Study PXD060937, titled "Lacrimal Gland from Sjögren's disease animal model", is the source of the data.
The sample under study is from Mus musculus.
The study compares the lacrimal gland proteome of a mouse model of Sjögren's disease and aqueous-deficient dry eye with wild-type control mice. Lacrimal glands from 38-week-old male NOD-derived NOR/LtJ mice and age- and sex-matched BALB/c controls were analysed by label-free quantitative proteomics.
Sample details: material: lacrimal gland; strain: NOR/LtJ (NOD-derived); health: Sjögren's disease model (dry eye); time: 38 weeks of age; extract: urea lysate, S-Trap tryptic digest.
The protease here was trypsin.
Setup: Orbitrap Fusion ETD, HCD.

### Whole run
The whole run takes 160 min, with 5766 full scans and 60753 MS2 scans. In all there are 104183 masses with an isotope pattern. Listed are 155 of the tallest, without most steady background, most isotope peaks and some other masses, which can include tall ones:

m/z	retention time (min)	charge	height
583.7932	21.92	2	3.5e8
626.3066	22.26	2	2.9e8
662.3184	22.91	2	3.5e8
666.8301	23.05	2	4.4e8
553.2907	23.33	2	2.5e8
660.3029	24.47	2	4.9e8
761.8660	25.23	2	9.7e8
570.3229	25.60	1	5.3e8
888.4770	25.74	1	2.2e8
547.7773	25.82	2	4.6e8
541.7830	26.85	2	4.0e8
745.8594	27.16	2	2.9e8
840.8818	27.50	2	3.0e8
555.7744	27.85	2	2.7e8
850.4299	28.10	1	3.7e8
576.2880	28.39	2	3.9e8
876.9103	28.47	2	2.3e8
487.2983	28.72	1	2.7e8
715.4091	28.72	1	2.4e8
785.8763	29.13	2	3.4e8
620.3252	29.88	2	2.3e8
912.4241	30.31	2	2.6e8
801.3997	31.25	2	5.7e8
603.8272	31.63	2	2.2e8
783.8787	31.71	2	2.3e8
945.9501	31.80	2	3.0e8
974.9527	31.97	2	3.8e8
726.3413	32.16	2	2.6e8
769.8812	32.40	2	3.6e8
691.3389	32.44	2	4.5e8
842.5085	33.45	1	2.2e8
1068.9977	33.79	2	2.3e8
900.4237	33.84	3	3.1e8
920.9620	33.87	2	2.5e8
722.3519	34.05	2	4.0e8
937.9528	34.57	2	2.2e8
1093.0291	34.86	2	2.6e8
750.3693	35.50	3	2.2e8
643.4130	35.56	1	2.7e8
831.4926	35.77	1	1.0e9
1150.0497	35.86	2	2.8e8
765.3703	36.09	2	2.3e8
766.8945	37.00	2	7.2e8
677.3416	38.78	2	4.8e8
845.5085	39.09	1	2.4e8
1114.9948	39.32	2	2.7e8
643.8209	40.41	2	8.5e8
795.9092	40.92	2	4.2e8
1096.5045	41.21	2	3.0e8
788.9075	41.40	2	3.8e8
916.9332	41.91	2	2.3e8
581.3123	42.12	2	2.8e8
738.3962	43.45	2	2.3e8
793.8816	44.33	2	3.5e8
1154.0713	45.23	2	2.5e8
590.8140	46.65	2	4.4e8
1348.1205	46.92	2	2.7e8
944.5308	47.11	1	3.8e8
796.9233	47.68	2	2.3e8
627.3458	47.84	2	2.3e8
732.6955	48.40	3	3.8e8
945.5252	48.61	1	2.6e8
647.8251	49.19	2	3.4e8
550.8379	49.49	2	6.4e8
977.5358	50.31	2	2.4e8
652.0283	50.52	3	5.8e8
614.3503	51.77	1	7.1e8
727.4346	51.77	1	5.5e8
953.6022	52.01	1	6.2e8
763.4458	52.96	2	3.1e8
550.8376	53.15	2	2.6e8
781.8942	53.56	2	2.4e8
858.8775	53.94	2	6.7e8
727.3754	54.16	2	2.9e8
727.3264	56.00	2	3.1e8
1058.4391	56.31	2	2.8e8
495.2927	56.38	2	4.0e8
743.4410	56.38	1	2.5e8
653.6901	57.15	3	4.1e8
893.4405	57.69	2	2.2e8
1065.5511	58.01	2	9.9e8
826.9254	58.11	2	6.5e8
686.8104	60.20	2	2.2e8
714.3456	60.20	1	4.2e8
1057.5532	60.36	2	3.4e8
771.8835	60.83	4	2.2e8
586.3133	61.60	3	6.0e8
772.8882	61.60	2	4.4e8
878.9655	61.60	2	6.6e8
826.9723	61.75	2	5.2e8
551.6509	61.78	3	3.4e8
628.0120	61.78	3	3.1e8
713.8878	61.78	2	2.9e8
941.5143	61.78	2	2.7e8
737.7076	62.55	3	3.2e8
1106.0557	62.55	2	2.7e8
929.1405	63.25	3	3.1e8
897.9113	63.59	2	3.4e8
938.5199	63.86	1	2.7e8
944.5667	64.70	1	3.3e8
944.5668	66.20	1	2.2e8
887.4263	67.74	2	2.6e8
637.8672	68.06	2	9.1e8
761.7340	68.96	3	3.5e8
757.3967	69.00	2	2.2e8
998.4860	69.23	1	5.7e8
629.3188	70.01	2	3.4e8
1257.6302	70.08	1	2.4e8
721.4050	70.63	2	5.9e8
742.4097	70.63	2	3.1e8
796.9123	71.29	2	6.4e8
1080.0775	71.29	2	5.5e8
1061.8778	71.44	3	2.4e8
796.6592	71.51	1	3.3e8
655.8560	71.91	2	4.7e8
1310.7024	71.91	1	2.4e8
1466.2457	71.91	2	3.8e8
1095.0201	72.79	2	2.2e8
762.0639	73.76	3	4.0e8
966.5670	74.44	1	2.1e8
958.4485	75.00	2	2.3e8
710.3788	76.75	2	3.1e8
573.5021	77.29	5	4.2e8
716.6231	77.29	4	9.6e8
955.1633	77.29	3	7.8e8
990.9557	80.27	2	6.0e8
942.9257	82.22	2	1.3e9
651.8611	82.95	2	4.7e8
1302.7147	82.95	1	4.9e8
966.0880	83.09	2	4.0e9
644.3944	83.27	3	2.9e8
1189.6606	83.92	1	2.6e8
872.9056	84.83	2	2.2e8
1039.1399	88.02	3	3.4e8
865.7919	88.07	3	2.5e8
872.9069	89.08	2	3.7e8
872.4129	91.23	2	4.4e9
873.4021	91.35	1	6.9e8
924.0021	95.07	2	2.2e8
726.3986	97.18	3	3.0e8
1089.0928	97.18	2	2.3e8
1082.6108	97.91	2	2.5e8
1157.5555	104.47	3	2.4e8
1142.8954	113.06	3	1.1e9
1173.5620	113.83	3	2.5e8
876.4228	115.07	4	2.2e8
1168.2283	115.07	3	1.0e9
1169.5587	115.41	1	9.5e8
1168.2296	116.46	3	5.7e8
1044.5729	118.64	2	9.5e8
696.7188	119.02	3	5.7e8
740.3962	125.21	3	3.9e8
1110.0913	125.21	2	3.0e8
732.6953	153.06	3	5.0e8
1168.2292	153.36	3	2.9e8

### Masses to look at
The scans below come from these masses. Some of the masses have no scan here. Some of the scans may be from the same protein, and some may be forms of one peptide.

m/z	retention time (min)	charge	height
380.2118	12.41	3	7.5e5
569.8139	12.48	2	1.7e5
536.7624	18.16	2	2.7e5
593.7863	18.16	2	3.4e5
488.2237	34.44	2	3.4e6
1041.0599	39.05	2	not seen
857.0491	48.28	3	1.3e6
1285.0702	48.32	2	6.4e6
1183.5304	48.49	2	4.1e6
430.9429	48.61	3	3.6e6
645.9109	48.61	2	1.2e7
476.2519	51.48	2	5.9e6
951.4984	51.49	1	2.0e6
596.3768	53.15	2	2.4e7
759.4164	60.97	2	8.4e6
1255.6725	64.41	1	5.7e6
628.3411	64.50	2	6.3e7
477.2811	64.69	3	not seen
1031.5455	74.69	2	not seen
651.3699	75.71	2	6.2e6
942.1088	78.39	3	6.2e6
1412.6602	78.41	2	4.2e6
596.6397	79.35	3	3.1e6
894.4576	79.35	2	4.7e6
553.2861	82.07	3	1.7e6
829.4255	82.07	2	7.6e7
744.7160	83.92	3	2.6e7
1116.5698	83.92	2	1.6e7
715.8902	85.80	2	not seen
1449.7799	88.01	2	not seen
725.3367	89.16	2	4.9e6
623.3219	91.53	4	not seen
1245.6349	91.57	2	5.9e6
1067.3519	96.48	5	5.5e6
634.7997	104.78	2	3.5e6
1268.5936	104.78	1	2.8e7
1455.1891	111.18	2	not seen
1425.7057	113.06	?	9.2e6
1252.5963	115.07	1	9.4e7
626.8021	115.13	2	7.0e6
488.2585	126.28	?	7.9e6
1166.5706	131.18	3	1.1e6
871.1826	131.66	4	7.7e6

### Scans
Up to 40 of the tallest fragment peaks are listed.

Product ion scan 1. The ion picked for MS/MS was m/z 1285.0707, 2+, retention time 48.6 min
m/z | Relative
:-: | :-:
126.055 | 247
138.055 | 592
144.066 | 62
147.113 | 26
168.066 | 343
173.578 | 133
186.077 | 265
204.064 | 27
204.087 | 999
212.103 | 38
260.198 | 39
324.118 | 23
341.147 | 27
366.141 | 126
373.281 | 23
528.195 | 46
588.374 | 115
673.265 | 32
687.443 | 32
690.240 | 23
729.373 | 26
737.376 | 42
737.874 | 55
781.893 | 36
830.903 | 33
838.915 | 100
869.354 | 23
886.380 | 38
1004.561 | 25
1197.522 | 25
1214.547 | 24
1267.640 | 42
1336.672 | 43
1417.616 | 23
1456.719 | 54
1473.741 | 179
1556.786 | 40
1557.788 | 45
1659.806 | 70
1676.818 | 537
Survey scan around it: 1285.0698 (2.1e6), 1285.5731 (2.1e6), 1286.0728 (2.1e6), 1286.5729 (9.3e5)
Fragment matches: 147.113 is y1 +K | 260.198 is y2 +I | 373.281 is y3 +I | 588.374 is y5 +SQ | 687.443 is y6 +V | 212.103 is b2 +NP | 341.147 is b3 +E | 673.265 is b6 +SNM | 886.380 is b8 +NV | 1214.547 is b11 +SQI | 324.118 is b3-NH3 | 869.354 is b8-NH3 | 1197.522 is b11-NH3 | 138.055 is oxonium HexNAc fragment | 144.066 is oxonium HexNAc fragment | 168.066 is oxonium HexNAc-2H2O | 186.077 is oxonium HexNAc-H2O | 204.087 is oxonium HexNAc | 366.141 is oxonium HexHexNAc | 528.195 is oxonium Hex2HexNAc | 737.376 is Y0^2+ | 838.915 is Y1^2+ | 1473.741 is Y0 | 1676.818 is Y1 | 737.874 is Y0^2+ isotope
Top candidate: NPESNMN(HexNAc3Hex3)VSQIIK (90%)

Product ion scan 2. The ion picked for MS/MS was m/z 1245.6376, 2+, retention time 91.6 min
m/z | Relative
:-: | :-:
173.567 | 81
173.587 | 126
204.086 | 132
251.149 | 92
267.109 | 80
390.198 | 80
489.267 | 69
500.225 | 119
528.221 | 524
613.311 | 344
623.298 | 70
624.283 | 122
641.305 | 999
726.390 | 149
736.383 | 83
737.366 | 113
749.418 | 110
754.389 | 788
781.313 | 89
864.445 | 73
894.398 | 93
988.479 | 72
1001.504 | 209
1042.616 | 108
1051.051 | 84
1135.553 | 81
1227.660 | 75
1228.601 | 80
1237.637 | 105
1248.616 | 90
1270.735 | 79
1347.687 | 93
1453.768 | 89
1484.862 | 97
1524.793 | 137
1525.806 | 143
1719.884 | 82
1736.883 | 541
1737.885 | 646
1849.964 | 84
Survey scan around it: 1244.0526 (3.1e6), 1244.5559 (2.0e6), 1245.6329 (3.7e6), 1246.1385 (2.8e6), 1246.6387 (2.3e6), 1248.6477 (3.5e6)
Fragment matches: 390.198 is y3 +NEK | 489.267 is y4 +V | 749.418 is y6 +FL | 864.445 is y7 +D | 1001.504 is y8 +H | 1453.768 is y12 | 1524.793 is y13 +A | 1736.883 is y15 +PD | 1849.964 is y16 +I | 528.221 is b4 | 641.305 is b5 +L | 754.389 is b6 +I | 623.298 is b5-H2O | 624.283 is b5-NH3 | 736.383 is b6-H2O | 737.366 is b6-NH3 | 500.225 is a4 | 613.311 is a5 | 726.390 is a6 | 251.149 is internal-HL | 267.109 is internal-EH | 1525.806 is y13 isotope | 1737.885 is y15 isotope
Top candidate: NFEHLIPDAPELIHDFLVNEK (99%)

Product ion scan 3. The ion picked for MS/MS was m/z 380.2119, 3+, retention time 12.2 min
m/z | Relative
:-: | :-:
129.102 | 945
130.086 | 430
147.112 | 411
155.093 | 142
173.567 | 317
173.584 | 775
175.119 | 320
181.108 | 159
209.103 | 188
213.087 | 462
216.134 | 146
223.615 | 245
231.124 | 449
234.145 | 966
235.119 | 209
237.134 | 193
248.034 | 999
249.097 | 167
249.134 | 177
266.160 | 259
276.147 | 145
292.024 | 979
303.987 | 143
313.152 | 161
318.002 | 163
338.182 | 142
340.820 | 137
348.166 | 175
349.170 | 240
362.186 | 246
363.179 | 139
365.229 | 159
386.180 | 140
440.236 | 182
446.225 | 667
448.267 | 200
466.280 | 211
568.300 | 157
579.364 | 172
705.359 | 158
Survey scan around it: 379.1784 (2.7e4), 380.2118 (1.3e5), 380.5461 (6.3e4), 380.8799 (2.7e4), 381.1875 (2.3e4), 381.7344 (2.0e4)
Fragment matches: 147.112 is y1 +K | 234.145 is y2 +S | 349.170 is y3 +D | 446.225 is y4 +P | 223.615 is y4^2+ | 266.160 is b2 +KH | 365.229 is b3 +V | 466.280 is b4 +T | 579.364 is b5 +L | 129.102 is y1-H2O | 130.086 is y1-NH3 | 216.134 is y2-H2O | 249.134 is b2-NH3 | 448.267 is b4-H2O | 338.182 is internal-HVT
Top candidate: KHVTLNPDSK (99%)

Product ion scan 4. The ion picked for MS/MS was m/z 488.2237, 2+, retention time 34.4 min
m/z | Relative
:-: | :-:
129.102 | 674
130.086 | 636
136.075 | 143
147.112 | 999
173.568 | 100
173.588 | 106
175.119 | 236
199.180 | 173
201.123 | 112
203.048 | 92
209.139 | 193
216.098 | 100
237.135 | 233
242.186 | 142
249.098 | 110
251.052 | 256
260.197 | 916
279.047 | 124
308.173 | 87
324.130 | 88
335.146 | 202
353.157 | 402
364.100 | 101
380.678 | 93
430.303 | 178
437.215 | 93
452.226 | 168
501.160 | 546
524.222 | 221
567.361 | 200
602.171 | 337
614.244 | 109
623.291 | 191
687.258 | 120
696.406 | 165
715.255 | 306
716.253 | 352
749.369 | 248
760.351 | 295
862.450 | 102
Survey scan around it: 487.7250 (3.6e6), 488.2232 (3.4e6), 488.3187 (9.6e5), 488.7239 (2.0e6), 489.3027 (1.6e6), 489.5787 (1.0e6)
Fragment matches: 147.112 is y1 +K | 260.197 is y2 +I | 524.222 is y4 +C(mmts)D | 623.291 is y5 +V | 760.351 is y6 +H | 380.678 is y6^2+ | 216.098 is b2 +SQ | 353.157 is b3 +H | 452.226 is b4 +V | 716.253 is b6 +C(mmts)D | 129.102 is y1-H2O | 130.086 is y1-NH3 | 242.186 is y2-H2O | 335.146 is b3-H2O | 209.139 is internal-HV-CO | 237.135 is internal-HV | 364.100 is internal-VC(mmts)D | 501.160 is internal-HVC(mmts)D
Top candidate: SQHVC(mmts)DIK (99%)

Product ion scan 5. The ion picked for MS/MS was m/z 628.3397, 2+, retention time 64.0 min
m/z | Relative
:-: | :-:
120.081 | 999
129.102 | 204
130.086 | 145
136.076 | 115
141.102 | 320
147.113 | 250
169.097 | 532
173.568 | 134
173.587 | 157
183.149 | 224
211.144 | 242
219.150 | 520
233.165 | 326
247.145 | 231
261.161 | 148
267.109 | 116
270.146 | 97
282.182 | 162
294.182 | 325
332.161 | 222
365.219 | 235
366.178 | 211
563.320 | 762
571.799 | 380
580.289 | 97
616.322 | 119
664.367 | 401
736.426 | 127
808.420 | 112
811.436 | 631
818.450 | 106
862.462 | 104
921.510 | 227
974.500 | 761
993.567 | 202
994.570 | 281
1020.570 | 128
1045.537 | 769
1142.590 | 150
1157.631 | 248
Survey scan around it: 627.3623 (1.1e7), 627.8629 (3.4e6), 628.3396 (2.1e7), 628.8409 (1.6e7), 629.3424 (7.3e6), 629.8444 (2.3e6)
Fragment matches: 147.113 is y1 +K | 294.182 is y2 +F | 365.219 is y3 +A | 563.320 is y5 +PT | 664.367 is y6 +T | 811.436 is y7 +F | 974.500 is y8 +Y | 1045.537 is y9 +A | 1142.590 is y10 +P | 571.799 is y10^2+ | 211.144 is b2 +LP | 282.182 is b3 +A | 129.102 is y1-H2O | 130.086 is y1-NH3 | 183.149 is a2 | 141.102 is internal-PA-CO | 169.097 is internal-PA | 270.146 is internal-PTA | 332.161 is internal-PAY | 120.081 is Imm-F | 136.076 is Imm-Y
Top candidate: LPAYFTPTAFK (99%)
Likely also present: VFVEHIHVLENSLAFK (3+), giving 247.145 is b2 | 808.420 is y7 | 862.462 is b7 | 921.510 is y8 | 1020.570 is y9 | 1157.631 is y10

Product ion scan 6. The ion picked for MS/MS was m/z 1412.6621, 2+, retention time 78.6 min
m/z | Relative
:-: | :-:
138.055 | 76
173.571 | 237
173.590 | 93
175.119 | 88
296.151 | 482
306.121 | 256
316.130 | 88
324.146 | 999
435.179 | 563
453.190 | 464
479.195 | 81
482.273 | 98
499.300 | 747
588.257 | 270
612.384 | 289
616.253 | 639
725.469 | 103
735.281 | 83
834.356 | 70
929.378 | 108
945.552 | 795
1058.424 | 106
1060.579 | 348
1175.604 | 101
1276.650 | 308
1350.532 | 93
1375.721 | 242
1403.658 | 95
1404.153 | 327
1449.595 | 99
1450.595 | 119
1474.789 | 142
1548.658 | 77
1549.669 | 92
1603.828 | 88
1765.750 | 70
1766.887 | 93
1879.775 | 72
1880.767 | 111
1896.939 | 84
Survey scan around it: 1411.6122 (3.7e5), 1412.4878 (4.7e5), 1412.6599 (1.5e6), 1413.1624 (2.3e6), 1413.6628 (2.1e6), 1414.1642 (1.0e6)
Fragment matches: 175.119 is y1 +R | 499.300 is y4 +PIN | 612.384 is y5 +L | 725.469 is y6 +I | 945.552 is y8 +GY | 1060.579 is y9 +D | 1175.604 is y10 +D | 1276.650 is y11 +T | 1375.721 is y12 +V | 1474.789 is y13 +V | 1603.828 is y14 +E | 1766.887 is y15 +Y | 324.146 is b2 +HW | 453.190 is b3 +E | 616.253 is b4 +Y | 929.378 is b7 +PSE | 1058.424 is b8 +E | 1350.532 is b10 +YE | 1449.595 is b11 +V | 1548.658 is b12 +V | 1879.775 is b15 +TDD | 482.273 is y4-NH3 | 435.179 is b3-H2O | 296.151 is a2 | 588.257 is a4 | 1403.658 is prec-H2O^2+ | 1404.153 is prec-NH3^2+ | 316.130 is internal-WE | 479.195 is internal-WEY | 735.281 is internal-PSEEYE | 1450.595 is b11 isotope | 1549.669 is b12 isotope | 1880.767 is b15 isotope
Top candidate: HWEYPSEEYEVVTDDGYILPINR (99%)

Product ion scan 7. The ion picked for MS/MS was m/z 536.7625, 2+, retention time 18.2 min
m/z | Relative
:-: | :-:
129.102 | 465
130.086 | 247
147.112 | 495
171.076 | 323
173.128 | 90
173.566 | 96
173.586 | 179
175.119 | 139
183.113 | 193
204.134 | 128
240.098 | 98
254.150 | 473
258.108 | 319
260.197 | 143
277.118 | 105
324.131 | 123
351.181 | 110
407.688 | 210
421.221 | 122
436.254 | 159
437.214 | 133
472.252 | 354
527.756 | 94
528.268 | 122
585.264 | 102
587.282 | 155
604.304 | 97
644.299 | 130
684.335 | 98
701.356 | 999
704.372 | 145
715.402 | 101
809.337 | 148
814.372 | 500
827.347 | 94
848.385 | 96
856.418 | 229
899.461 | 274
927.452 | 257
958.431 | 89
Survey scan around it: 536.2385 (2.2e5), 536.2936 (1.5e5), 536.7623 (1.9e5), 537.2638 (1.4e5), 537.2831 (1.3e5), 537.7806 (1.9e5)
Fragment matches: 147.112 is y1 +K | 704.372 is y6 | 421.221 is y7^2+ +H | 827.347 is b8 | 129.102 is y1-H2O | 130.086 is y1-NH3 | 809.337 is b8-H2O | 527.756 is prec-H2O^2+
Top candidate: SGSHNWGTVK (90%)

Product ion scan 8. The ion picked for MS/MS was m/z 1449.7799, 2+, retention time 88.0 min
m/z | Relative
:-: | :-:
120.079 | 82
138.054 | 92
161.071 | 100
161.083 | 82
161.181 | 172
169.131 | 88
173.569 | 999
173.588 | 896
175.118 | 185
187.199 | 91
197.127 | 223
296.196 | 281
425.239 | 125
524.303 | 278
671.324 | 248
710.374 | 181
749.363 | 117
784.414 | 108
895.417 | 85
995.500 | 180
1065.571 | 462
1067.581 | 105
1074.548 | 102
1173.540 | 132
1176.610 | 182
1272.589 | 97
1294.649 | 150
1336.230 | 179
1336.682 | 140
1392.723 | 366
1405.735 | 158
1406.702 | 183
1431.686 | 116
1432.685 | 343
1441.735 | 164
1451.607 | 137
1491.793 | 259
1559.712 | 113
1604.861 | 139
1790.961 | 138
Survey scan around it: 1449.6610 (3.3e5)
Fragment matches: 671.324 is y5 | 784.414 is y6 +I | 1065.571 is y9 +PAL | 1392.723 is y12 +AQQ | 1491.793 is y13 +V | 1604.861 is y14 +L | 1790.961 is y15 +W | 425.239 is b4 | 524.303 is b5 +V | 995.500 is b10 | 1294.649 is b12 +LW | 1176.610 is y10-NH3 | 296.196 is internal-PVV
Top candidate: DIPVVIDADGLWLVAQQPALIHSYHK (90%)

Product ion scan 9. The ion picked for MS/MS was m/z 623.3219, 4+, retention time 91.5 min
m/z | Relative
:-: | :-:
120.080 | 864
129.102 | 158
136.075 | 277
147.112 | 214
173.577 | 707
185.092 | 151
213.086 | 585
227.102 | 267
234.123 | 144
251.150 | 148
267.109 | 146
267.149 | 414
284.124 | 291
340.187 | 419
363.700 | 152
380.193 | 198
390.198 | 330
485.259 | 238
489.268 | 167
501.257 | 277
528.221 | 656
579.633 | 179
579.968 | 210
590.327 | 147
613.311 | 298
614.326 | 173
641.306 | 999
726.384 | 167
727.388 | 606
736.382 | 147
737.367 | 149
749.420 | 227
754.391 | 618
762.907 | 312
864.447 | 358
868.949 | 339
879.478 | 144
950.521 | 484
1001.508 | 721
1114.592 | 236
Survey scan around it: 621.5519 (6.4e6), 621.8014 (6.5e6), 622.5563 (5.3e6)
Same neutral mass as scan 2, at another charge and at about the same time. The peaks in common include scan 2's b4, b5, b6, y3, y4, y6, y7 and y8.
Fragment matches: 147.112 is y1 +K | 390.198 is y3 +NE | 489.268 is y4 +V | 749.420 is y6 +FL | 864.447 is y7 +D | 1001.508 is y8 +H | 501.257 is y8^2+ | 1114.592 is y9 +I | 727.388 is y12^2+ +PEL | 485.259 is y12^3+ | 762.907 is y13^2+ +A | 868.949 is y15^2+ +PD | 579.633 is y15^3+ | 528.221 is b4 | 641.306 is b5 +L | 754.391 is b6 +I | 129.102 is y1-H2O | 736.382 is b6-H2O | 737.367 is b6-NH3 | 234.123 is a2 | 613.311 is a5 | 185.092 is internal-PD-CO | 213.086 is internal-PD | 227.102 is internal-PE | 251.150 is internal-HL | 267.109 is internal-EH | 284.124 is internal-PDA | 340.187 is internal-PEL | 380.193 is internal-EHL | 590.327 is internal-PELIH | 120.080 is Imm-F | 579.968 is y15^3+ isotope
Top candidate: NFEHLIPDAPELIHDFLVNEK (99%)

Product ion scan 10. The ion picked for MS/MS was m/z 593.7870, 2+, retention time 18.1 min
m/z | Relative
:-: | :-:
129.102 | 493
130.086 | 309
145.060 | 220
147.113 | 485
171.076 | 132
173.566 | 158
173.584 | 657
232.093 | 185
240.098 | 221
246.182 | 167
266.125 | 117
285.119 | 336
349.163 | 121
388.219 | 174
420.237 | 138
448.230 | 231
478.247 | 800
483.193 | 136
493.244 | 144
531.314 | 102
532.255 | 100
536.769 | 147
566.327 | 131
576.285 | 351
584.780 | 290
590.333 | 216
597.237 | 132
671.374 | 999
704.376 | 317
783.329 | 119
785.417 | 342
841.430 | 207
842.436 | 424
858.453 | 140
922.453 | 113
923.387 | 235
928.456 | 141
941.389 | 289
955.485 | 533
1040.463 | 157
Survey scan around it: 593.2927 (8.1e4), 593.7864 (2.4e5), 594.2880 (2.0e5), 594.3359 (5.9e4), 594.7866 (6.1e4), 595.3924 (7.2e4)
Relative to scan 7, the neutral mass is about 114.05 Da heavier. The two peak together, so the shorter may have broken off the longer in the ion source. The peaks in common include scan 7's y1 and y6. Moved by the same mass: scan 7's b8 to 941.389 (b10 here).
Fragment matches: 147.113 is y1 +K | 246.182 is y2 +V | 590.333 is y5 +WGT | 704.376 is y6 +N | 841.430 is y7 +H | 928.456 is y8 +S | 493.244 is y9^2+ +G | 536.769 is y10^2+ +S | 483.193 is b6 | 597.237 is b7 +N | 783.329 is b8 +W | 941.389 is b10 +GT | 1040.463 is b11 +V | 129.102 is y1-H2O | 130.086 is y1-NH3 | 923.387 is b10-H2O | 584.780 is prec-H2O^2+ | 232.093 is internal-SGS
Top candidate: GGSGSHNWGTVK (90%)

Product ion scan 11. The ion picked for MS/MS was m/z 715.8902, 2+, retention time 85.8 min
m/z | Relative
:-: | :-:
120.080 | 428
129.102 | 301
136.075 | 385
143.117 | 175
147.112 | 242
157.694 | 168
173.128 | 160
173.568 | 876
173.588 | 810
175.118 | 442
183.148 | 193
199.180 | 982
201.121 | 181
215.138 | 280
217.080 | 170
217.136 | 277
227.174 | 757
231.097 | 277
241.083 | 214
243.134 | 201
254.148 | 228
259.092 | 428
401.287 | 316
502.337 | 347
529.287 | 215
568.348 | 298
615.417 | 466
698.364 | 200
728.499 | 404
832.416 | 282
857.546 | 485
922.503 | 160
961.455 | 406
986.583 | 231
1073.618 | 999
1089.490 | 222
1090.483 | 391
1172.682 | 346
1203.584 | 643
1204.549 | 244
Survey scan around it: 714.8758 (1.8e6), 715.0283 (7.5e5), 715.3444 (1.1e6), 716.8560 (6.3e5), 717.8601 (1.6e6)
Fragment matches: 175.118 is y1 +R | 401.287 is y3 +IL | 502.337 is y4 +T | 615.417 is y5 +L | 728.499 is y6 +I | 857.546 is y7 +E | 986.583 is y8 +E | 1073.618 is y9 +S | 1172.682 is y10 +V | 259.092 is b2 +EE | 241.083 is b2-H2O | 231.097 is a2
Top candidate: EEVSEEILTILR (99%)

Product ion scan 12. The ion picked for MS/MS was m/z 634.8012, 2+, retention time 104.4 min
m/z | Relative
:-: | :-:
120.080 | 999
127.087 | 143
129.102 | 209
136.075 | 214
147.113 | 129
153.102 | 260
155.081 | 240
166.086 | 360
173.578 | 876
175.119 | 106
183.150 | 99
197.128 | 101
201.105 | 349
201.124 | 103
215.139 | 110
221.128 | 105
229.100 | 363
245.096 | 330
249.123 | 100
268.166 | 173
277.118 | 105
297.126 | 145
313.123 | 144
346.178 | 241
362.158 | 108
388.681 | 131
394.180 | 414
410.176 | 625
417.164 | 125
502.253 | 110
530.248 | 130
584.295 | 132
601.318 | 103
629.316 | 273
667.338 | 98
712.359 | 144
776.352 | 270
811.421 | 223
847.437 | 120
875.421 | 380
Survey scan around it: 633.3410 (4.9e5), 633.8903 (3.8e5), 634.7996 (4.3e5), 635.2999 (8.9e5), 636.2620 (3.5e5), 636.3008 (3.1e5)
Fragment matches: 166.086 is y1 +F | 297.126 is y2 +M | 394.180 is y3 +P | 155.081 is b2 +GP | 268.166 is b3 +L | 417.164 is b4 +C(mmts) | 530.248 is b5 +L | 629.316 is b6 +V | 776.352 is b7 +M(ox) | 875.421 is b8 +V | 712.359 is b7-CH4SO | 811.421 is b8-CH4SO | 127.087 is a2 | 502.253 is a5 | 601.318 is a6 | 346.178 is internal-VM(ox)V | 362.158 is internal-C(mmts)LV | 120.080 is Imm-F
Top candidate: GPLC(mmts)LVM(ox)VPMF (99%)

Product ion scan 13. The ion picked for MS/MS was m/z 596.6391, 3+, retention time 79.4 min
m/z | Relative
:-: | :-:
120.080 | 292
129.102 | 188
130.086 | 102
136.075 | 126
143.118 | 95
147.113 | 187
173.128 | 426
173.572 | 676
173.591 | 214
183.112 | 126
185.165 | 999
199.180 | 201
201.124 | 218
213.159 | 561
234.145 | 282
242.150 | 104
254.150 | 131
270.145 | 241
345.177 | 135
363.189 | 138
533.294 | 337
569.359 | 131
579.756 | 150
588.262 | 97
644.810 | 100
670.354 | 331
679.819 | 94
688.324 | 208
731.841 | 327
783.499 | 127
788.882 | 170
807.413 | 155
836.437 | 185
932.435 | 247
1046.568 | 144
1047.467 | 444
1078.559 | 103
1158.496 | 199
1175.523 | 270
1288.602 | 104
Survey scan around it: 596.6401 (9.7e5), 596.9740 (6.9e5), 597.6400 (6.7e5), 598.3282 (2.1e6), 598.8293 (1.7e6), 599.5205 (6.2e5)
Fragment matches: 147.113 is y1 +K | 234.145 is y2 +S | 363.189 is y3 +E | 533.294 is y5 +GI | 670.354 is y6 +H | 932.435 is y8 +C(mmts)L | 1047.467 is y9 +D | 1175.523 is y10 +Q | 588.262 is y10^2+ | 1288.602 is y11 +L | 644.810 is y11^2+ | 688.324 is y12^2+ +S | 731.841 is y13^2+ +S | 213.159 is b2 +VL | 129.102 is y1-H2O | 130.086 is y1-NH3 | 345.177 is y3-H2O | 1158.496 is y10-NH3 | 579.756 is y10-NH3^2+ | 679.819 is y12-NH3^2+ | 185.165 is a2 | 173.128 is internal-IS-CO | 183.112 is internal-IS-H2O | 201.124 is internal-IS | 242.150 is internal-LQ
Top candidate: VLISSLQDC(mmts)LHGIESK (99%)

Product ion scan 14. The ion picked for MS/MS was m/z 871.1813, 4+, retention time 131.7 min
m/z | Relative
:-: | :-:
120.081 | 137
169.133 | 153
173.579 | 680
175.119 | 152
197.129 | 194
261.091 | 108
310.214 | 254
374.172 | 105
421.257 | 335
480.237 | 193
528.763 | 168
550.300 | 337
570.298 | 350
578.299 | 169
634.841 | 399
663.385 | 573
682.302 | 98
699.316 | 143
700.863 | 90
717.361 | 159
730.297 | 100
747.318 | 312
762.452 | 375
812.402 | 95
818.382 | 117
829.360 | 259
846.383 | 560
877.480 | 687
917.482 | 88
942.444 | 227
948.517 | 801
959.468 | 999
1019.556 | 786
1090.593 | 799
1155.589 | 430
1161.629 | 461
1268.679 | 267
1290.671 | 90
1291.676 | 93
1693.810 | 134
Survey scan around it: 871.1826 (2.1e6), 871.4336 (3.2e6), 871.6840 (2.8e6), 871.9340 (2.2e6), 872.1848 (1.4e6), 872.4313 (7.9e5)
Fragment matches: 175.119 is y1 +R | 421.257 is y3 +FV | 550.300 is y4 +E | 663.385 is y5 +L | 762.452 is y6 +V | 877.480 is y7 +D | 948.517 is y8 +A | 1019.556 is y9 +A | 1090.593 is y10 +A | 1161.629 is y11 +A | 1290.671 is y12 +E | 1693.810 is y16 | 747.318 is b7 | 846.383 is b8 +V | 959.468 is b9 +I | 1155.589 is b11 +PV | 1268.679 is b12 +L | 829.360 is b8-NH3 | 942.444 is b9-NH3 | 169.133 is internal-PV-CO | 197.129 is internal-PV | 261.091 is internal-ME | 310.214 is internal-VIP | 374.172 is internal-LME | 570.298 is internal-PVLME | 120.081 is Imm-F | 1291.676 is y12 isotope
Top candidate: FPDMAANVIPVLMEFLSDSNEAAAADVLEFVR (98%)

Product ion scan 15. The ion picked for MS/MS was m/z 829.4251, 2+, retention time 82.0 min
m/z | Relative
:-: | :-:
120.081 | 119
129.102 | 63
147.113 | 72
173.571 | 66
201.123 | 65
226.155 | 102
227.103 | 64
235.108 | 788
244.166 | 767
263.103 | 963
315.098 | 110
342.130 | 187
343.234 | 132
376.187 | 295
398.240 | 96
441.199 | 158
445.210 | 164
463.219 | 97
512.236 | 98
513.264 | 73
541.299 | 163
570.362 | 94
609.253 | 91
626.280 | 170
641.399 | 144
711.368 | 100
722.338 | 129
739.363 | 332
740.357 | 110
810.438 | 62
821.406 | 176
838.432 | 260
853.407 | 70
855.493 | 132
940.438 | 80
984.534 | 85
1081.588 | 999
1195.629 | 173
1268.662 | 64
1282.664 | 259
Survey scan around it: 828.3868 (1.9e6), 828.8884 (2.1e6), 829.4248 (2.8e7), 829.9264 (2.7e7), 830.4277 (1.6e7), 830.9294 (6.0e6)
Fragment matches: 147.113 is y1 +K | 244.166 is y2 +P | 343.234 is y3 +V | 570.362 is y5 +NL | 641.399 is y6 +A | 855.493 is y8 +DV | 984.534 is y9 +E | 1081.588 is y10 +P | 541.299 is y10^2+ | 1195.629 is y11 +N | 1282.664 is y12 +S | 263.103 is b2 +DF | 376.187 is b3 +L | 463.219 is b4 +S | 129.102 is y1-H2O | 226.155 is y2-H2O | 445.210 is b4-H2O | 235.108 is a2 | 201.123 is internal-LS | 227.103 is internal-PE | 342.130 is internal-PED | 398.240 is internal-VANL | 441.199 is internal-PEDV | 512.236 is internal-PEDVA | 626.280 is internal-PEDVAN | 120.081 is Imm-F
Top candidate: DFLSNPEDVANLVPK (99%)

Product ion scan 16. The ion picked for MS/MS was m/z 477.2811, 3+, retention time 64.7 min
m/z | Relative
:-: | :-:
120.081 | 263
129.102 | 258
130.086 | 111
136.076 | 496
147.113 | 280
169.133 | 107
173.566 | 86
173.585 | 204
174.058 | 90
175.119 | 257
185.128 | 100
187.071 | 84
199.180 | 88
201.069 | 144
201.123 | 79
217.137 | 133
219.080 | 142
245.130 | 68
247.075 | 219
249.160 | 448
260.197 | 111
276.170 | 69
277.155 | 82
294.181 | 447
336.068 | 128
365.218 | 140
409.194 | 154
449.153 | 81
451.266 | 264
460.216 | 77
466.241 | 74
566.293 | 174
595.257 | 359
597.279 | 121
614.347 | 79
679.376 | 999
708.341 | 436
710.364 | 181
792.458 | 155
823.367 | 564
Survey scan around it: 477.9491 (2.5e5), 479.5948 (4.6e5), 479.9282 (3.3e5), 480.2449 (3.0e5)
Fragment matches: 175.119 is y1 +R
Top candidate: KEVSEEILTILR (60%)

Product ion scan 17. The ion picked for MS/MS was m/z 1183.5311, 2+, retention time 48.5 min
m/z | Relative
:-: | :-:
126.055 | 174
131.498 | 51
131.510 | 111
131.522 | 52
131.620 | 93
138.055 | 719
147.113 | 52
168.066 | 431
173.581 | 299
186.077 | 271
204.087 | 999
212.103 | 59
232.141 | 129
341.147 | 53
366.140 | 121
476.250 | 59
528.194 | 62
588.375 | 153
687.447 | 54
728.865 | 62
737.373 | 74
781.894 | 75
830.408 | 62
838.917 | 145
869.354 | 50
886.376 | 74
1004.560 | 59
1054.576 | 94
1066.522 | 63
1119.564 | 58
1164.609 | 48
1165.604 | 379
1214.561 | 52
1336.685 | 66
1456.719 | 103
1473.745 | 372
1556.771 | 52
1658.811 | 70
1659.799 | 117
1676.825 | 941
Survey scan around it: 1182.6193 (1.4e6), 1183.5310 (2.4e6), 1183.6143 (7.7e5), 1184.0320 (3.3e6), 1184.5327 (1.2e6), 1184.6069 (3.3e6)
Fragment matches: 147.113 is y1 +K | 588.375 is y5 | 687.447 is y6 +V | 212.103 is b2 +NP | 341.147 is b3 +E | 886.376 is b8 | 1214.561 is b11 +SQI | 869.354 is b8-NH3 | 138.055 is oxonium HexNAc fragment | 168.066 is oxonium HexNAc-2H2O | 186.077 is oxonium HexNAc-H2O | 204.087 is oxonium HexNAc | 366.140 is oxonium HexHexNAc | 528.194 is oxonium Hex2HexNAc | 737.373 is Y0^2+ | 838.917 is Y1^2+ | 1473.745 is Y0 | 1676.825 is Y1
Top candidate: NPESNMN(HexNAc2Hex3)VSQIIK (90%)

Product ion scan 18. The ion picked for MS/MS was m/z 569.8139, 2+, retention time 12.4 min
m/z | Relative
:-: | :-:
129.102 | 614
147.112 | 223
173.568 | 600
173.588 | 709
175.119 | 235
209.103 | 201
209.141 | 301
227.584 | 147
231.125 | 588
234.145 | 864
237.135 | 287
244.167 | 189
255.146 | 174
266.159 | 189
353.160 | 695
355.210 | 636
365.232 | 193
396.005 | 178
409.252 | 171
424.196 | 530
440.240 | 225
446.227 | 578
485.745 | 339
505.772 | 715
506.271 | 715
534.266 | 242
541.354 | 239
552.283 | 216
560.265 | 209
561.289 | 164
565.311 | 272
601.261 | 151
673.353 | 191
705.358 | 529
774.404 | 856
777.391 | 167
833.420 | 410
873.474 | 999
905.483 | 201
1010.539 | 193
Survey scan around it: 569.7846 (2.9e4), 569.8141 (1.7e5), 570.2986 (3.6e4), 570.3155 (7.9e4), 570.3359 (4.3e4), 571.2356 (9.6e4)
Same neutral mass as scan 3, in a different charge state and at about the same time. The peaks in common include scan 3's b2, b3, y1, y2 and y4.
Fragment matches: 147.112 is y1 +K | 234.145 is y2 +S | 446.227 is y4 +PD | 560.265 is y5 +N | 673.353 is y6 +L | 774.404 is y7 +T | 873.474 is y8 +V | 1010.539 is y9 +H | 505.772 is y9^2+ | 266.159 is b2 +KH | 365.232 is b3 +V | 905.483 is b8 | 129.102 is y1-H2O | 506.271 is y9^2+ isotope
Top candidate: KHVTLNPDSK (99%)

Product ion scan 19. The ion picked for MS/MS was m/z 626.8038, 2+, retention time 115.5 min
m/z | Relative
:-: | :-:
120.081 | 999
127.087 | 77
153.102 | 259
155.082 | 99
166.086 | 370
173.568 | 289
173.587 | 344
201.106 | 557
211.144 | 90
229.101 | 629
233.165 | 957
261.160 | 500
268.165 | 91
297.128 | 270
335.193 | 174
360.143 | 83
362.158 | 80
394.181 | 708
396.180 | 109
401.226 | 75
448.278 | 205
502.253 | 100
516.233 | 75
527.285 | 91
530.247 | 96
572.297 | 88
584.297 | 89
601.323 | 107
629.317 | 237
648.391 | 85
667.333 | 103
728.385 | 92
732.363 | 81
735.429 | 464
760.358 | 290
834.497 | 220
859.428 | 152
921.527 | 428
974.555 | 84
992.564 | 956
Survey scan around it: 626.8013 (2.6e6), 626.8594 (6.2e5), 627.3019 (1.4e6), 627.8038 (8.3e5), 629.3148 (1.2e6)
Relative to scan 12, this peptide measures about 15.99 Da lighter. The peaks in common include that scan's b2, b3, b5, b6, y1, y2 and y3. Moved by the same mass: scan 12's b7 to 760.358, b8 to 859.428.
Fragment matches: 166.086 is y1 +F | 297.128 is y2 +M | 394.181 is y3 +P | 155.082 is b2 +GP | 268.165 is b3 +L | 530.247 is b5 +C(mmts)L | 629.317 is b6 +V | 760.358 is b7 +M | 859.428 is b8 +V | 127.087 is a2 | 502.253 is a5 | 601.323 is a6 | 732.363 is a7 | 360.143 is internal-PLC(mmts) | 362.158 is internal-C(mmts)LV | 572.297 is internal-PLC(mmts)LV | 120.081 is Imm-F
Top candidate: GPLC(mmts)LVMVPMF (99%)
Likely also present: FLASVSTVLTSK (2+), giving 261.160 is b2 | 335.193 is y3 | 448.278 is y4 | 648.391 is y6 | 735.429 is y7 | 834.497 is y8 | 921.527 is y9 | 992.564 is y10

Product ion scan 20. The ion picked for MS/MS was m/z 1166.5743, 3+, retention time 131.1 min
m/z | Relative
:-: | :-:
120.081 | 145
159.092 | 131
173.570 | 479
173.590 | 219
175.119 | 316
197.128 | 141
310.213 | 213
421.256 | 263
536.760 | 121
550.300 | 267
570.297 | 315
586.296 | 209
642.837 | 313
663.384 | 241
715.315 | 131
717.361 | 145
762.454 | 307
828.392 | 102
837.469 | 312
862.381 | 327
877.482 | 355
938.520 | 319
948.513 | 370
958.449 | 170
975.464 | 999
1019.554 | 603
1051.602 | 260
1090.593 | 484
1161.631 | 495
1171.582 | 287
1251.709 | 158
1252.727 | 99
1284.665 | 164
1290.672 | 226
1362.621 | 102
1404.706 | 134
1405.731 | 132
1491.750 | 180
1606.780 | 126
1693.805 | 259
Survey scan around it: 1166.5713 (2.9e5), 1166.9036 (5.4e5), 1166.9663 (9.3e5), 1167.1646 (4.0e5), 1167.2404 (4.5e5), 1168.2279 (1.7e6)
Relative to scan 14, this peptide measures about 16.00 Da heavier. Recurring here: scan 14's y6, y7, y8, y9, y10, y11, y12 and y16. Shifted by that mass: that scan's b8 to 862.381, b9 to 975.464, b11 to 1171.582, b12 to 1284.665.
Fragment matches: 175.119 is y1 +R | 421.256 is y3 +FV | 550.300 is y4 +E | 663.384 is y5 +L | 762.454 is y6 +V | 877.482 is y7 +D | 948.513 is y8 +A | 1019.554 is y9 +A | 1090.593 is y10 +A | 1161.631 is y11 +A | 1290.672 is y12 +E | 1404.706 is y13 +N | 1491.750 is y14 +S | 1606.780 is y15 +D | 1693.805 is y16 +S | 862.381 is b8 | 975.464 is b9 +I | 1171.582 is b11 +PV | 1284.665 is b12 +L | 197.128 is internal-PV | 310.213 is internal-VIP | 570.297 is internal-PVLME | 717.361 is internal-PVLMEF | 120.081 is Imm-F
Top candidate: FPDM(ox)AANVIPVLMEFLSDSNEAAAADVLEFVR (98%)

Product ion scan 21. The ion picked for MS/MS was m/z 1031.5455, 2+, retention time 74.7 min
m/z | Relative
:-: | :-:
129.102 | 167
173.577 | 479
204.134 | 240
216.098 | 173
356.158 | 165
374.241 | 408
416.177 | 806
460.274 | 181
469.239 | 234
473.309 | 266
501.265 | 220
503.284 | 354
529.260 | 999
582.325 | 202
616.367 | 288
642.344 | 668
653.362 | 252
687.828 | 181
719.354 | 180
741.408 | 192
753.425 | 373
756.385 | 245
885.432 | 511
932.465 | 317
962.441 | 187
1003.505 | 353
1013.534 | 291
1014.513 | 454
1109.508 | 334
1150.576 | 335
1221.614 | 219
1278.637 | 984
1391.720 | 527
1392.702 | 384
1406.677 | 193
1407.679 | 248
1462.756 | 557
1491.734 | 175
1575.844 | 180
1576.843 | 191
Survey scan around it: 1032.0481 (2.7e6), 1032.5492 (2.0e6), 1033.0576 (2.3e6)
Fragment matches: 460.274 is y4 | 932.465 is y8 | 1003.505 is y9 +A | 1150.576 is y10 +F | 1221.614 is y11 +A | 1278.637 is y12 +G | 1391.720 is y13 +L | 1462.756 is y14 +A | 1575.844 is y15 +I | 216.098 is b2 +SQ | 129.102 is y1-H2O | 356.158 is b4-H2O | 469.239 is b5-H2O | 582.325 is b6-H2O | 653.362 is b7-H2O | 1576.843 is y15 isotope
Top candidate: SQGTLIALGAFATNQELAEK (99%)

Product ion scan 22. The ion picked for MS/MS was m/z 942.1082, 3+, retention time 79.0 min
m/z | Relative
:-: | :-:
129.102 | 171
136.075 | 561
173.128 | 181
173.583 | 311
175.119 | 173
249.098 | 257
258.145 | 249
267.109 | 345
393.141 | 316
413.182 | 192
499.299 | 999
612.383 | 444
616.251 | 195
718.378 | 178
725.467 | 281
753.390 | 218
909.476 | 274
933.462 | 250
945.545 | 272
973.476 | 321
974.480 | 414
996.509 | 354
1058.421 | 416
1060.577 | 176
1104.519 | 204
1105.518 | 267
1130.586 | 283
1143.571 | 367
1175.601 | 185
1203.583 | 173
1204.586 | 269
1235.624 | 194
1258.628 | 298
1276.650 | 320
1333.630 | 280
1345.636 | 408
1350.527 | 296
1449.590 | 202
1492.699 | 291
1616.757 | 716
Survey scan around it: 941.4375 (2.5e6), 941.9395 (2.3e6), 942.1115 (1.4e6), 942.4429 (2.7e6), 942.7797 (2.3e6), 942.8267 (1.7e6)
The same neutral mass as scan 6, at another charge and at about the same time. Recurring here: that scan's y1, y4, y5, y6, y8, y9, y10 and y11.
Fragment matches: 175.119 is y1 +R | 499.299 is y4 +PIN | 612.383 is y5 +L | 725.467 is y6 +I | 945.545 is y8 +GY | 1060.577 is y9 +D | 1175.601 is y10 +D | 1276.650 is y11 +T | 616.251 is b4 | 1058.421 is b8 | 1350.527 is b10 +YE | 1449.590 is b11 +V | 136.075 is Imm-Y
Top candidate: HWEYPSEEYEVVTDDGYILPINR (98%)

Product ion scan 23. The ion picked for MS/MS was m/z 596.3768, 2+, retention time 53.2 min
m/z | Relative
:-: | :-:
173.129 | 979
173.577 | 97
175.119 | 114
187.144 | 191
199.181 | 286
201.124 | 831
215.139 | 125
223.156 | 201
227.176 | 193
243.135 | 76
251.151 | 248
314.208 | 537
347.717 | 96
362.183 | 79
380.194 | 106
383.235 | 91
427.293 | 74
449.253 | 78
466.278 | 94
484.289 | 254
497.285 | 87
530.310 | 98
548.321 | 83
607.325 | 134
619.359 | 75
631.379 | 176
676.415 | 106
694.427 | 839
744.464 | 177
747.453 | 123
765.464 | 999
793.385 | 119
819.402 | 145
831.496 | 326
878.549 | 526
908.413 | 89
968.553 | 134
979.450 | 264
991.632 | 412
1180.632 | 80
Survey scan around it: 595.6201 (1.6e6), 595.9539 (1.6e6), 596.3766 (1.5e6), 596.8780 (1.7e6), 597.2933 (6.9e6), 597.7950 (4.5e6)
Fragment matches: 484.289 is y4 | 694.427 is y6 +PI | 347.717 is y6^2+ | 765.464 is y7 +A | 383.235 is y7^2+ | 878.549 is y8 +I | 991.632 is y9 +L | 201.124 is b2 +SI | 314.208 is b3 +L | 427.293 is b4 +I | 466.278 is y4-H2O | 676.415 is y6-H2O | 747.453 is y7-H2O | 173.129 is a2 | 199.181 is internal-IL-CO | 223.156 is internal-IH-CO | 227.176 is internal-IL | 251.151 is internal-IH | 449.253 is internal-PIHT | 548.321 is internal-PIHTV
Top candidate: SILIAPIHTVK (99%)

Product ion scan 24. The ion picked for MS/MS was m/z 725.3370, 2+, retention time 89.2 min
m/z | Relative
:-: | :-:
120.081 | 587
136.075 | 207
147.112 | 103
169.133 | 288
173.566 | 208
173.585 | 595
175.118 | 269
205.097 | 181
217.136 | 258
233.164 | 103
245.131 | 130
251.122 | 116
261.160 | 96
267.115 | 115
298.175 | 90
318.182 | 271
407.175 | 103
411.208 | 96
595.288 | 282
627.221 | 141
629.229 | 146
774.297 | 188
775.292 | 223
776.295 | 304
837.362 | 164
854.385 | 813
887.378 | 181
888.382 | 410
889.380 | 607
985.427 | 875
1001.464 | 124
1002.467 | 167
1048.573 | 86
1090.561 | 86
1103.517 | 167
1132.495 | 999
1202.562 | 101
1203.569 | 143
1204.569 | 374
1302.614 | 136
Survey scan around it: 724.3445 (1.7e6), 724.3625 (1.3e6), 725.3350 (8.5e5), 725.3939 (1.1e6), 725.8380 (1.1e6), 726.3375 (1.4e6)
Fragment matches: 175.118 is y1 +R | 595.288 is y5 | 854.385 is y7 +QM | 985.427 is y8 +M | 1132.495 is y9 +F | 1302.614 is y11 +GI | 205.097 is b2 +FG | 318.182 is b3 +I | 1002.467 is b8 | 837.362 is y7-NH3 | 233.164 is internal-IF-CO | 261.160 is internal-IF | 407.175 is internal-FMQ | 120.081 is Imm-F
Top candidate: FGIFMQMFSGER (99%)
Likely also present: LMTTILFSSEC(mmts)R (2+), giving 245.131 is b2 | 627.221 is y5 | 774.297 is y6 | 887.378 is y7 | 1202.562 is y10

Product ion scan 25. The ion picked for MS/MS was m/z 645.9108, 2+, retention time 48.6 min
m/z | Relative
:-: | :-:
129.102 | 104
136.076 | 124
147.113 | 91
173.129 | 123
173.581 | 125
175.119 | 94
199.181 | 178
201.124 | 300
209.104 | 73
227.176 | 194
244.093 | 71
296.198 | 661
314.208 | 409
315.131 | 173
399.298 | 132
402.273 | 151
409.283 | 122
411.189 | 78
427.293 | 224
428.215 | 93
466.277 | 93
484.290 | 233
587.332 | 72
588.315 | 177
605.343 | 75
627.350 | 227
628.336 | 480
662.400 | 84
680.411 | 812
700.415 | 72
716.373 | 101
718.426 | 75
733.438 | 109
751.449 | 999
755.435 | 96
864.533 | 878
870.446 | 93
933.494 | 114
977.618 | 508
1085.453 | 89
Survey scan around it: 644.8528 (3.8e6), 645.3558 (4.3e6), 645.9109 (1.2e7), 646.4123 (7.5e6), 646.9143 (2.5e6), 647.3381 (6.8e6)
Fragment matches: 147.113 is y1 +K | 484.290 is y4 +HTV | 680.411 is y6 +PV | 751.449 is y7 +A | 864.533 is y8 +I | 977.618 is y9 +L | 201.124 is b2 +LS | 314.208 is b3 +I | 427.293 is b4 +L | 129.102 is y1-H2O | 466.277 is y4-H2O | 662.400 is y6-H2O | 733.438 is y7-H2O | 296.198 is b3-H2O | 409.283 is b4-H2O | 173.129 is a2 | 399.298 is a4 | 199.181 is internal-IL-CO | 227.176 is internal-IL
Top candidate: LSILIAPVHTVK (99%)

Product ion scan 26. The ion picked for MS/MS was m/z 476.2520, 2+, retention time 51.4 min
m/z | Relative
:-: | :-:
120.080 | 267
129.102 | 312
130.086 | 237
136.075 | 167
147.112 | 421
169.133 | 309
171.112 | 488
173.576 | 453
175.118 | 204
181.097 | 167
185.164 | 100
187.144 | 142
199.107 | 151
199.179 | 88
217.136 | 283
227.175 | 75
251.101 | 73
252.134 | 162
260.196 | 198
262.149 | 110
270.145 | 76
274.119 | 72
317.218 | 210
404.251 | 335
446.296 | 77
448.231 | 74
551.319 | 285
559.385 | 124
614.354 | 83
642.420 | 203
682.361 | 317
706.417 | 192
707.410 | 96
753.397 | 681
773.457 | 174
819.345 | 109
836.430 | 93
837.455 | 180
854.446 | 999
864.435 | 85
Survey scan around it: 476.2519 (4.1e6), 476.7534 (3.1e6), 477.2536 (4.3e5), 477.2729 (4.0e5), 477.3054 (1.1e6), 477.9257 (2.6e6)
Fragment matches: 147.112 is y1 +K | 260.196 is y2 +L | 317.218 is y3 +G | 404.251 is y4 +S | 551.319 is y5 +F | 682.361 is y6 +M | 753.397 is y7 +A | 854.446 is y8 +T | 199.107 is b2 +PT | 270.145 is b3 +A | 129.102 is y1-H2O | 130.086 is y1-NH3 | 836.430 is y8-H2O | 181.097 is b2-H2O | 252.134 is b3-H2O | 171.112 is a2 | 120.080 is Imm-F
Top candidate: PTAMFSGLK (99%)

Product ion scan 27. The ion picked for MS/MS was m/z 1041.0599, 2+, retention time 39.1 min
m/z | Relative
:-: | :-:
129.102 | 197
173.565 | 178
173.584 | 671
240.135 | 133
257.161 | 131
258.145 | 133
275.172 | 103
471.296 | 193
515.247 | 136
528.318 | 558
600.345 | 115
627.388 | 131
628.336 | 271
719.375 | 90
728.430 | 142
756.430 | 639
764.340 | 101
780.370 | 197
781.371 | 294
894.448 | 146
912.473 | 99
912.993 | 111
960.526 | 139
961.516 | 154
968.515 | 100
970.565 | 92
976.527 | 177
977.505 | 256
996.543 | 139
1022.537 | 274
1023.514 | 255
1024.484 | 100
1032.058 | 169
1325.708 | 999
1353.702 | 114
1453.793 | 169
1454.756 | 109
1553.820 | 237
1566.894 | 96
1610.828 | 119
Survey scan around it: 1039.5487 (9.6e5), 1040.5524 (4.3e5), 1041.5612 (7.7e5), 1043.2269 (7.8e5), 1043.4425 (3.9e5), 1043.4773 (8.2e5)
Fragment matches: 275.172 is y2 +QK | 471.296 is y4 +PV | 528.318 is y5 +G | 627.388 is y6 +V | 728.430 is y7 +T | 970.565 is y9 +EI | 1325.708 is y12 +PEE | 1453.793 is y13 +K | 1566.894 is y14 +L | 258.145 is b2 +KE | 515.247 is b5 +AGE | 628.336 is b6 +L | 756.430 is b7 +K | 1353.702 is b12 | 1454.756 is b13 +T | 1553.820 is b14 +V | 1610.828 is b15 +G | 129.102 is y1-H2O | 257.161 is y2-H2O | 968.515 is y18-NH3^2+ | 240.135 is b2-H2O | 719.375 is b13-NH3^2+ | 1032.058 is prec-H2O^2+
Top candidate: KEAGELKPEEEITVGPVQK (99%)

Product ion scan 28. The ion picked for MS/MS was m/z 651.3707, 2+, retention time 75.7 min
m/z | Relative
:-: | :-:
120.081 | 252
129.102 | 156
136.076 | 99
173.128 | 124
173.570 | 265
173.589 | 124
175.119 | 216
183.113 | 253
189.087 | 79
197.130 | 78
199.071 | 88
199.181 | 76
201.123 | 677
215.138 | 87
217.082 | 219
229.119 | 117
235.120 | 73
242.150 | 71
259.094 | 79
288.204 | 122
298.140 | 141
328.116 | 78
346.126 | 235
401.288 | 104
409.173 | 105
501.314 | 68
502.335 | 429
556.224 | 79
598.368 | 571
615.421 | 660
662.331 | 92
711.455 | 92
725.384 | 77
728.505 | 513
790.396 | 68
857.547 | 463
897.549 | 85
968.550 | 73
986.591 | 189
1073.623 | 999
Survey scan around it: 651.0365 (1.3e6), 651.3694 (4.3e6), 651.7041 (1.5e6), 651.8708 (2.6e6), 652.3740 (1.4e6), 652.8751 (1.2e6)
Against scan 11, this peptide measures about 129.04 Da lighter. Recurring here: that scan's y1, y3, y4, y5, y6, y7, y8 and y9.
Fragment matches: 175.119 is y1 +R | 288.204 is y2 +L | 401.288 is y3 +I | 502.335 is y4 +T | 615.421 is y5 +L | 728.505 is y6 +I | 857.547 is y7 +E | 986.591 is y8 +E | 1073.623 is y9 +S | 229.119 is b2 +EV | 298.140 is b3-H2O | 556.224 is b5-H2O | 201.123 is a2 | 189.087 is internal-SE-CO | 197.130 is internal-LT-H2O | 199.071 is internal-SE-H2O | 215.138 is internal-LT | 217.082 is internal-SE | 259.094 is internal-EE | 328.116 is internal-SEE-H2O | 346.126 is internal-SEE
Top candidate: EVSEEILTILR (99%)
Likely also present: LQNQLQTDLSVIPVINR (3+), giving 242.150 is b2 | 501.314 is y4 | 598.368 is y5 | 711.455 is y6 | 897.549 is y8

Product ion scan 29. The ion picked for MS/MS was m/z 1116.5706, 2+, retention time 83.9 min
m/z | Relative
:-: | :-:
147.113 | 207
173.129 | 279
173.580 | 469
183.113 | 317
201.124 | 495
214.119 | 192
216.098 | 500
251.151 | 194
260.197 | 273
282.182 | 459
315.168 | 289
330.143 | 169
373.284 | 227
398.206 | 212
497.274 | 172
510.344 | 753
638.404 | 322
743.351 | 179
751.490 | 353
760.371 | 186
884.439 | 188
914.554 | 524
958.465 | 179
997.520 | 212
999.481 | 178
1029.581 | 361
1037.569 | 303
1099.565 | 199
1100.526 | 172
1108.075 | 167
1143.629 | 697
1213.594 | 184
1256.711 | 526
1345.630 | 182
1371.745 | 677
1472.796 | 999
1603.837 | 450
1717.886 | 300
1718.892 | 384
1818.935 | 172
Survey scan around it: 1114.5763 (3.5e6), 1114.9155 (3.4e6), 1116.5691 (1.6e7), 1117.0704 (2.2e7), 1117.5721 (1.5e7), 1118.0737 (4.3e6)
Fragment matches: 147.113 is y1 +K | 260.197 is y2 +L | 373.284 is y3 +I | 510.344 is y4 +H | 638.404 is y5 +Q | 751.490 is y6 +L | 914.554 is y7 +Y | 1029.581 is y8 +D | 1143.629 is y9 +N | 1256.711 is y10 +L | 1371.745 is y11 +D | 1472.796 is y12 +T | 1603.837 is y13 +M | 1717.886 is y14 +N | 1818.935 is y15 +T | 201.124 is b2 +VT | 760.371 is b7 | 958.465 is y16-NH3^2+ | 183.113 is b2-H2O | 282.182 is b3-H2O | 497.274 is b5-H2O | 743.351 is b7-NH3 | 173.129 is a2 | 1108.075 is prec-NH3^2+ | 214.119 is internal-VN | 216.098 is internal-NT | 251.151 is internal-HI | 315.168 is internal-TVN | 330.143 is internal-NTN | 1718.892 is y14 isotope
Top candidate: VTVNTNMTDLNDYLQHILK (99%)

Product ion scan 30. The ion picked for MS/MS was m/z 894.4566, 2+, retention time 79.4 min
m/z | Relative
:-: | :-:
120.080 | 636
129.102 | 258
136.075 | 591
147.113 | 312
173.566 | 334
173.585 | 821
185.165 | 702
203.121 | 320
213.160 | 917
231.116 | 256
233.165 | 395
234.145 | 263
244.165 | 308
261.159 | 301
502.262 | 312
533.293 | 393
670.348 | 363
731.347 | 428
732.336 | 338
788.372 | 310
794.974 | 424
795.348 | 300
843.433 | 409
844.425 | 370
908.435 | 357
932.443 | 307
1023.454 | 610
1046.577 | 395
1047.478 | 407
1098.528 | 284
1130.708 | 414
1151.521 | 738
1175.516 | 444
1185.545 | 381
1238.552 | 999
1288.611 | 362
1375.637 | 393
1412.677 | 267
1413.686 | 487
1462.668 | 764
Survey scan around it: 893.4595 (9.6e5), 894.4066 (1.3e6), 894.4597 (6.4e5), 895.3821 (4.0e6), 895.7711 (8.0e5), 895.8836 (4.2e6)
The same neutral mass as scan 13, in a different charge state and at about the same time. Shared peaks include scan 13's y1, y2, y5, y6, y8, y9, y10 and y11.
Fragment matches: 147.113 is y1 +K | 234.145 is y2 +S | 533.293 is y5 +GIE | 670.348 is y6 +H | 932.443 is y8 +C(mmts)L | 1047.478 is y9 +D | 1175.516 is y10 +Q | 1288.611 is y11 +L | 1375.637 is y12 +S | 1462.668 is y13 +S | 788.372 is y14^2+ +I | 213.160 is b2 +VL | 129.102 is y1-H2O | 185.165 is a2
Top candidate: VLISSLQDC(mmts)LHGIESK (99%)

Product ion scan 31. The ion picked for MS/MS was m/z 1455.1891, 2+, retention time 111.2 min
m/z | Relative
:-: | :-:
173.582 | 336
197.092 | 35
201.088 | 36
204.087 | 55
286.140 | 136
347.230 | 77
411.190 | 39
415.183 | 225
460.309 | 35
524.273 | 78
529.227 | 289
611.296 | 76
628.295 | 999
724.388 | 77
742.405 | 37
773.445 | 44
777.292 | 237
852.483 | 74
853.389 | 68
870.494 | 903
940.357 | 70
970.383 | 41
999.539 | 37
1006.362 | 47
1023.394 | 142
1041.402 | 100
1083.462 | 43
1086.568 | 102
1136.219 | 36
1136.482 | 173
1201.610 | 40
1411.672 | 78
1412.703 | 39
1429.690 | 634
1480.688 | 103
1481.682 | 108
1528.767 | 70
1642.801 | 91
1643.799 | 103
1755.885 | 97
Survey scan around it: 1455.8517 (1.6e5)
Fragment matches: 347.230 is y3 +SLK | 460.309 is y4 +I | 773.445 is y7 +PSE | 870.494 is y8 +P | 999.539 is y9 +E | 1086.568 is y10 +S | 1429.690 is y13 +PMD | 1528.767 is y14 +V | 1642.801 is y15 +N | 1755.885 is y16 +I | 286.140 is b3 +(ac)-TAA | 415.183 is b4 +E | 529.227 is b5 +N | 628.295 is b6 +V | 777.292 is b7 +C(mmts) | 940.357 is b8 +Y | 1041.402 is b9 +T | 1480.688 is b13 | 852.483 is y8-H2O | 1411.672 is y13-H2O | 197.092 is b2-H2O | 1023.394 is b9-H2O | 1136.482 is b10-H2O | 201.088 is internal-AE | 411.190 is internal-SEPP | 524.273 is internal-PPSEI | 1481.682 is b13 isotope | 1643.799 is y15 isotope
Top candidate: (ac)-TAAENVC(mmts)YTLINVPMDSEPPSEISLK (99%)

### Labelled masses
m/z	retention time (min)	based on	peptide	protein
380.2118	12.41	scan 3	KHVTLNPDSK	Lipo1
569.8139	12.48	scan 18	KHVTLNPDSK	Lipo1
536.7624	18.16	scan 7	SGSHNWGTVK	Serbp1
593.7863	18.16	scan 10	GGSGSHNWGTVK	Serbp1
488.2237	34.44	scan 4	SQHVC(mmts)DIK	Lipo1
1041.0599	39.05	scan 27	KEAGELKPEEEITVGPVQK	Copb1
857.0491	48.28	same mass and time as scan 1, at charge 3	NPESNMN(HexNAc3Hex3)VSQIIK	Lipo1
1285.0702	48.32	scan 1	NPESNMN(HexNAc3Hex3)VSQIIK	Lipo1
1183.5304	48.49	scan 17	NPESNMN(HexNAc2Hex3)VSQIIK	Lipo1
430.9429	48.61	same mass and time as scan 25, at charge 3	LSILIAPVHTVK	a variant or close relative of Lipo1
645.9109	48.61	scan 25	LSILIAPVHTVK	a variant or close relative of Lipo1
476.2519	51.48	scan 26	PTAMFSGLK	Lipo1
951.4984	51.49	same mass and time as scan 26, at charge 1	PTAMFSGLK	Lipo1
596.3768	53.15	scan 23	SILIAPIHTVK	Lipo1
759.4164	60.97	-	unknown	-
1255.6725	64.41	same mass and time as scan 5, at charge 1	LPAYFTPTAFK	Lipo1
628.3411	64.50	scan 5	LPAYFTPTAFK	Lipo1
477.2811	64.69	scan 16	KEVSEEILTILR (uncertain)	a variant or close relative of Lipo1, if the peptide is right
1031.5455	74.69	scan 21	SQGTLIALGAFATNQELAEK	Lipo1
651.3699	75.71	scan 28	EVSEEILTILR	Lipo1
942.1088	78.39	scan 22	HWEYPSEEYEVVTDDGYILPINR	Lipo1
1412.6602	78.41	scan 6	HWEYPSEEYEVVTDDGYILPINR	Lipo1
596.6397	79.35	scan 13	VLISSLQDC(mmts)LHGIESK	Cpsf6
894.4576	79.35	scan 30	VLISSLQDC(mmts)LHGIESK	Cpsf6
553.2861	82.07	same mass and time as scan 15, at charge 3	DFLSNPEDVANLVPK	Lipo1
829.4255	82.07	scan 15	DFLSNPEDVANLVPK	Lipo1
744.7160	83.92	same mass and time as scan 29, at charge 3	VTVNTNMTDLNDYLQHILK	Copb1
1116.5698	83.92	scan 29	VTVNTNMTDLNDYLQHILK	Copb1
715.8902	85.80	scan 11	EEVSEEILTILR	Lipo1
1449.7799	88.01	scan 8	DIPVVIDADGLWLVAQQPALIHSYHK	Naxd
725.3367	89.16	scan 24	FGIFMQMFSGER	Lacrein (Q66VB7)
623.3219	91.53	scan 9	NFEHLIPDAPELIHDFLVNEK	Copb1
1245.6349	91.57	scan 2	NFEHLIPDAPELIHDFLVNEK	Copb1
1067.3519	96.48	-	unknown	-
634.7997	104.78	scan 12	GPLC(mmts)LVM(ox)VPMF	Lacrein (Q66VB7)
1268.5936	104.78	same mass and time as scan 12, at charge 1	GPLC(mmts)LVM(ox)VPMF	Lacrein (Q66VB7)
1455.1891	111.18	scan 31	(ac)-TAAENVC(mmts)YTLINVPMDSEPPSEISLK	Copb1
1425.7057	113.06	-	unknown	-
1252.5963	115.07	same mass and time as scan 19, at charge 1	GPLC(mmts)LVMVPMF	Lacrein (Q66VB7)
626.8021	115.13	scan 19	GPLC(mmts)LVMVPMF	Lacrein (Q66VB7)
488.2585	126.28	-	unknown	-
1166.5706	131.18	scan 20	FPDM(ox)AANVIPVLMEFLSDSNEAAAADVLEFVR	Copb1
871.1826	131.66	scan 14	FPDMAANVIPVLMEFLSDSNEAAAADVLEFVR	Copb1

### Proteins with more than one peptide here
- Scans 1, 3, 4, 5, 6, 11, 15, 17, 18, 21, 22, 23, 25, 26 and 28: 12 peptides of Lipase (Lipo1, F6WYC8) or of its close relatives. Scan 16 may belong here too.
- Scans 2, 9, 14, 20, 27, 29 and 31: 5 peptides of Coatomer subunit beta (Copb1, Q9JIF7). These scans cover residues 2-27, 165-185, 394-425, 495-513 and 853-871 of its 953 residues.
- Scans 7 and 10: 2 peptides of SERPINE1 mRNA-binding protein 1 (Serbp1, Q9CY58). These scans cover residues 217-228 of its 407 residues.
- Scans 12, 19 and 24: 2 peptides of Lacrein (Gm1553, Q66VB7). These scans cover residues 67-78 and 84-94 of its 94 residues.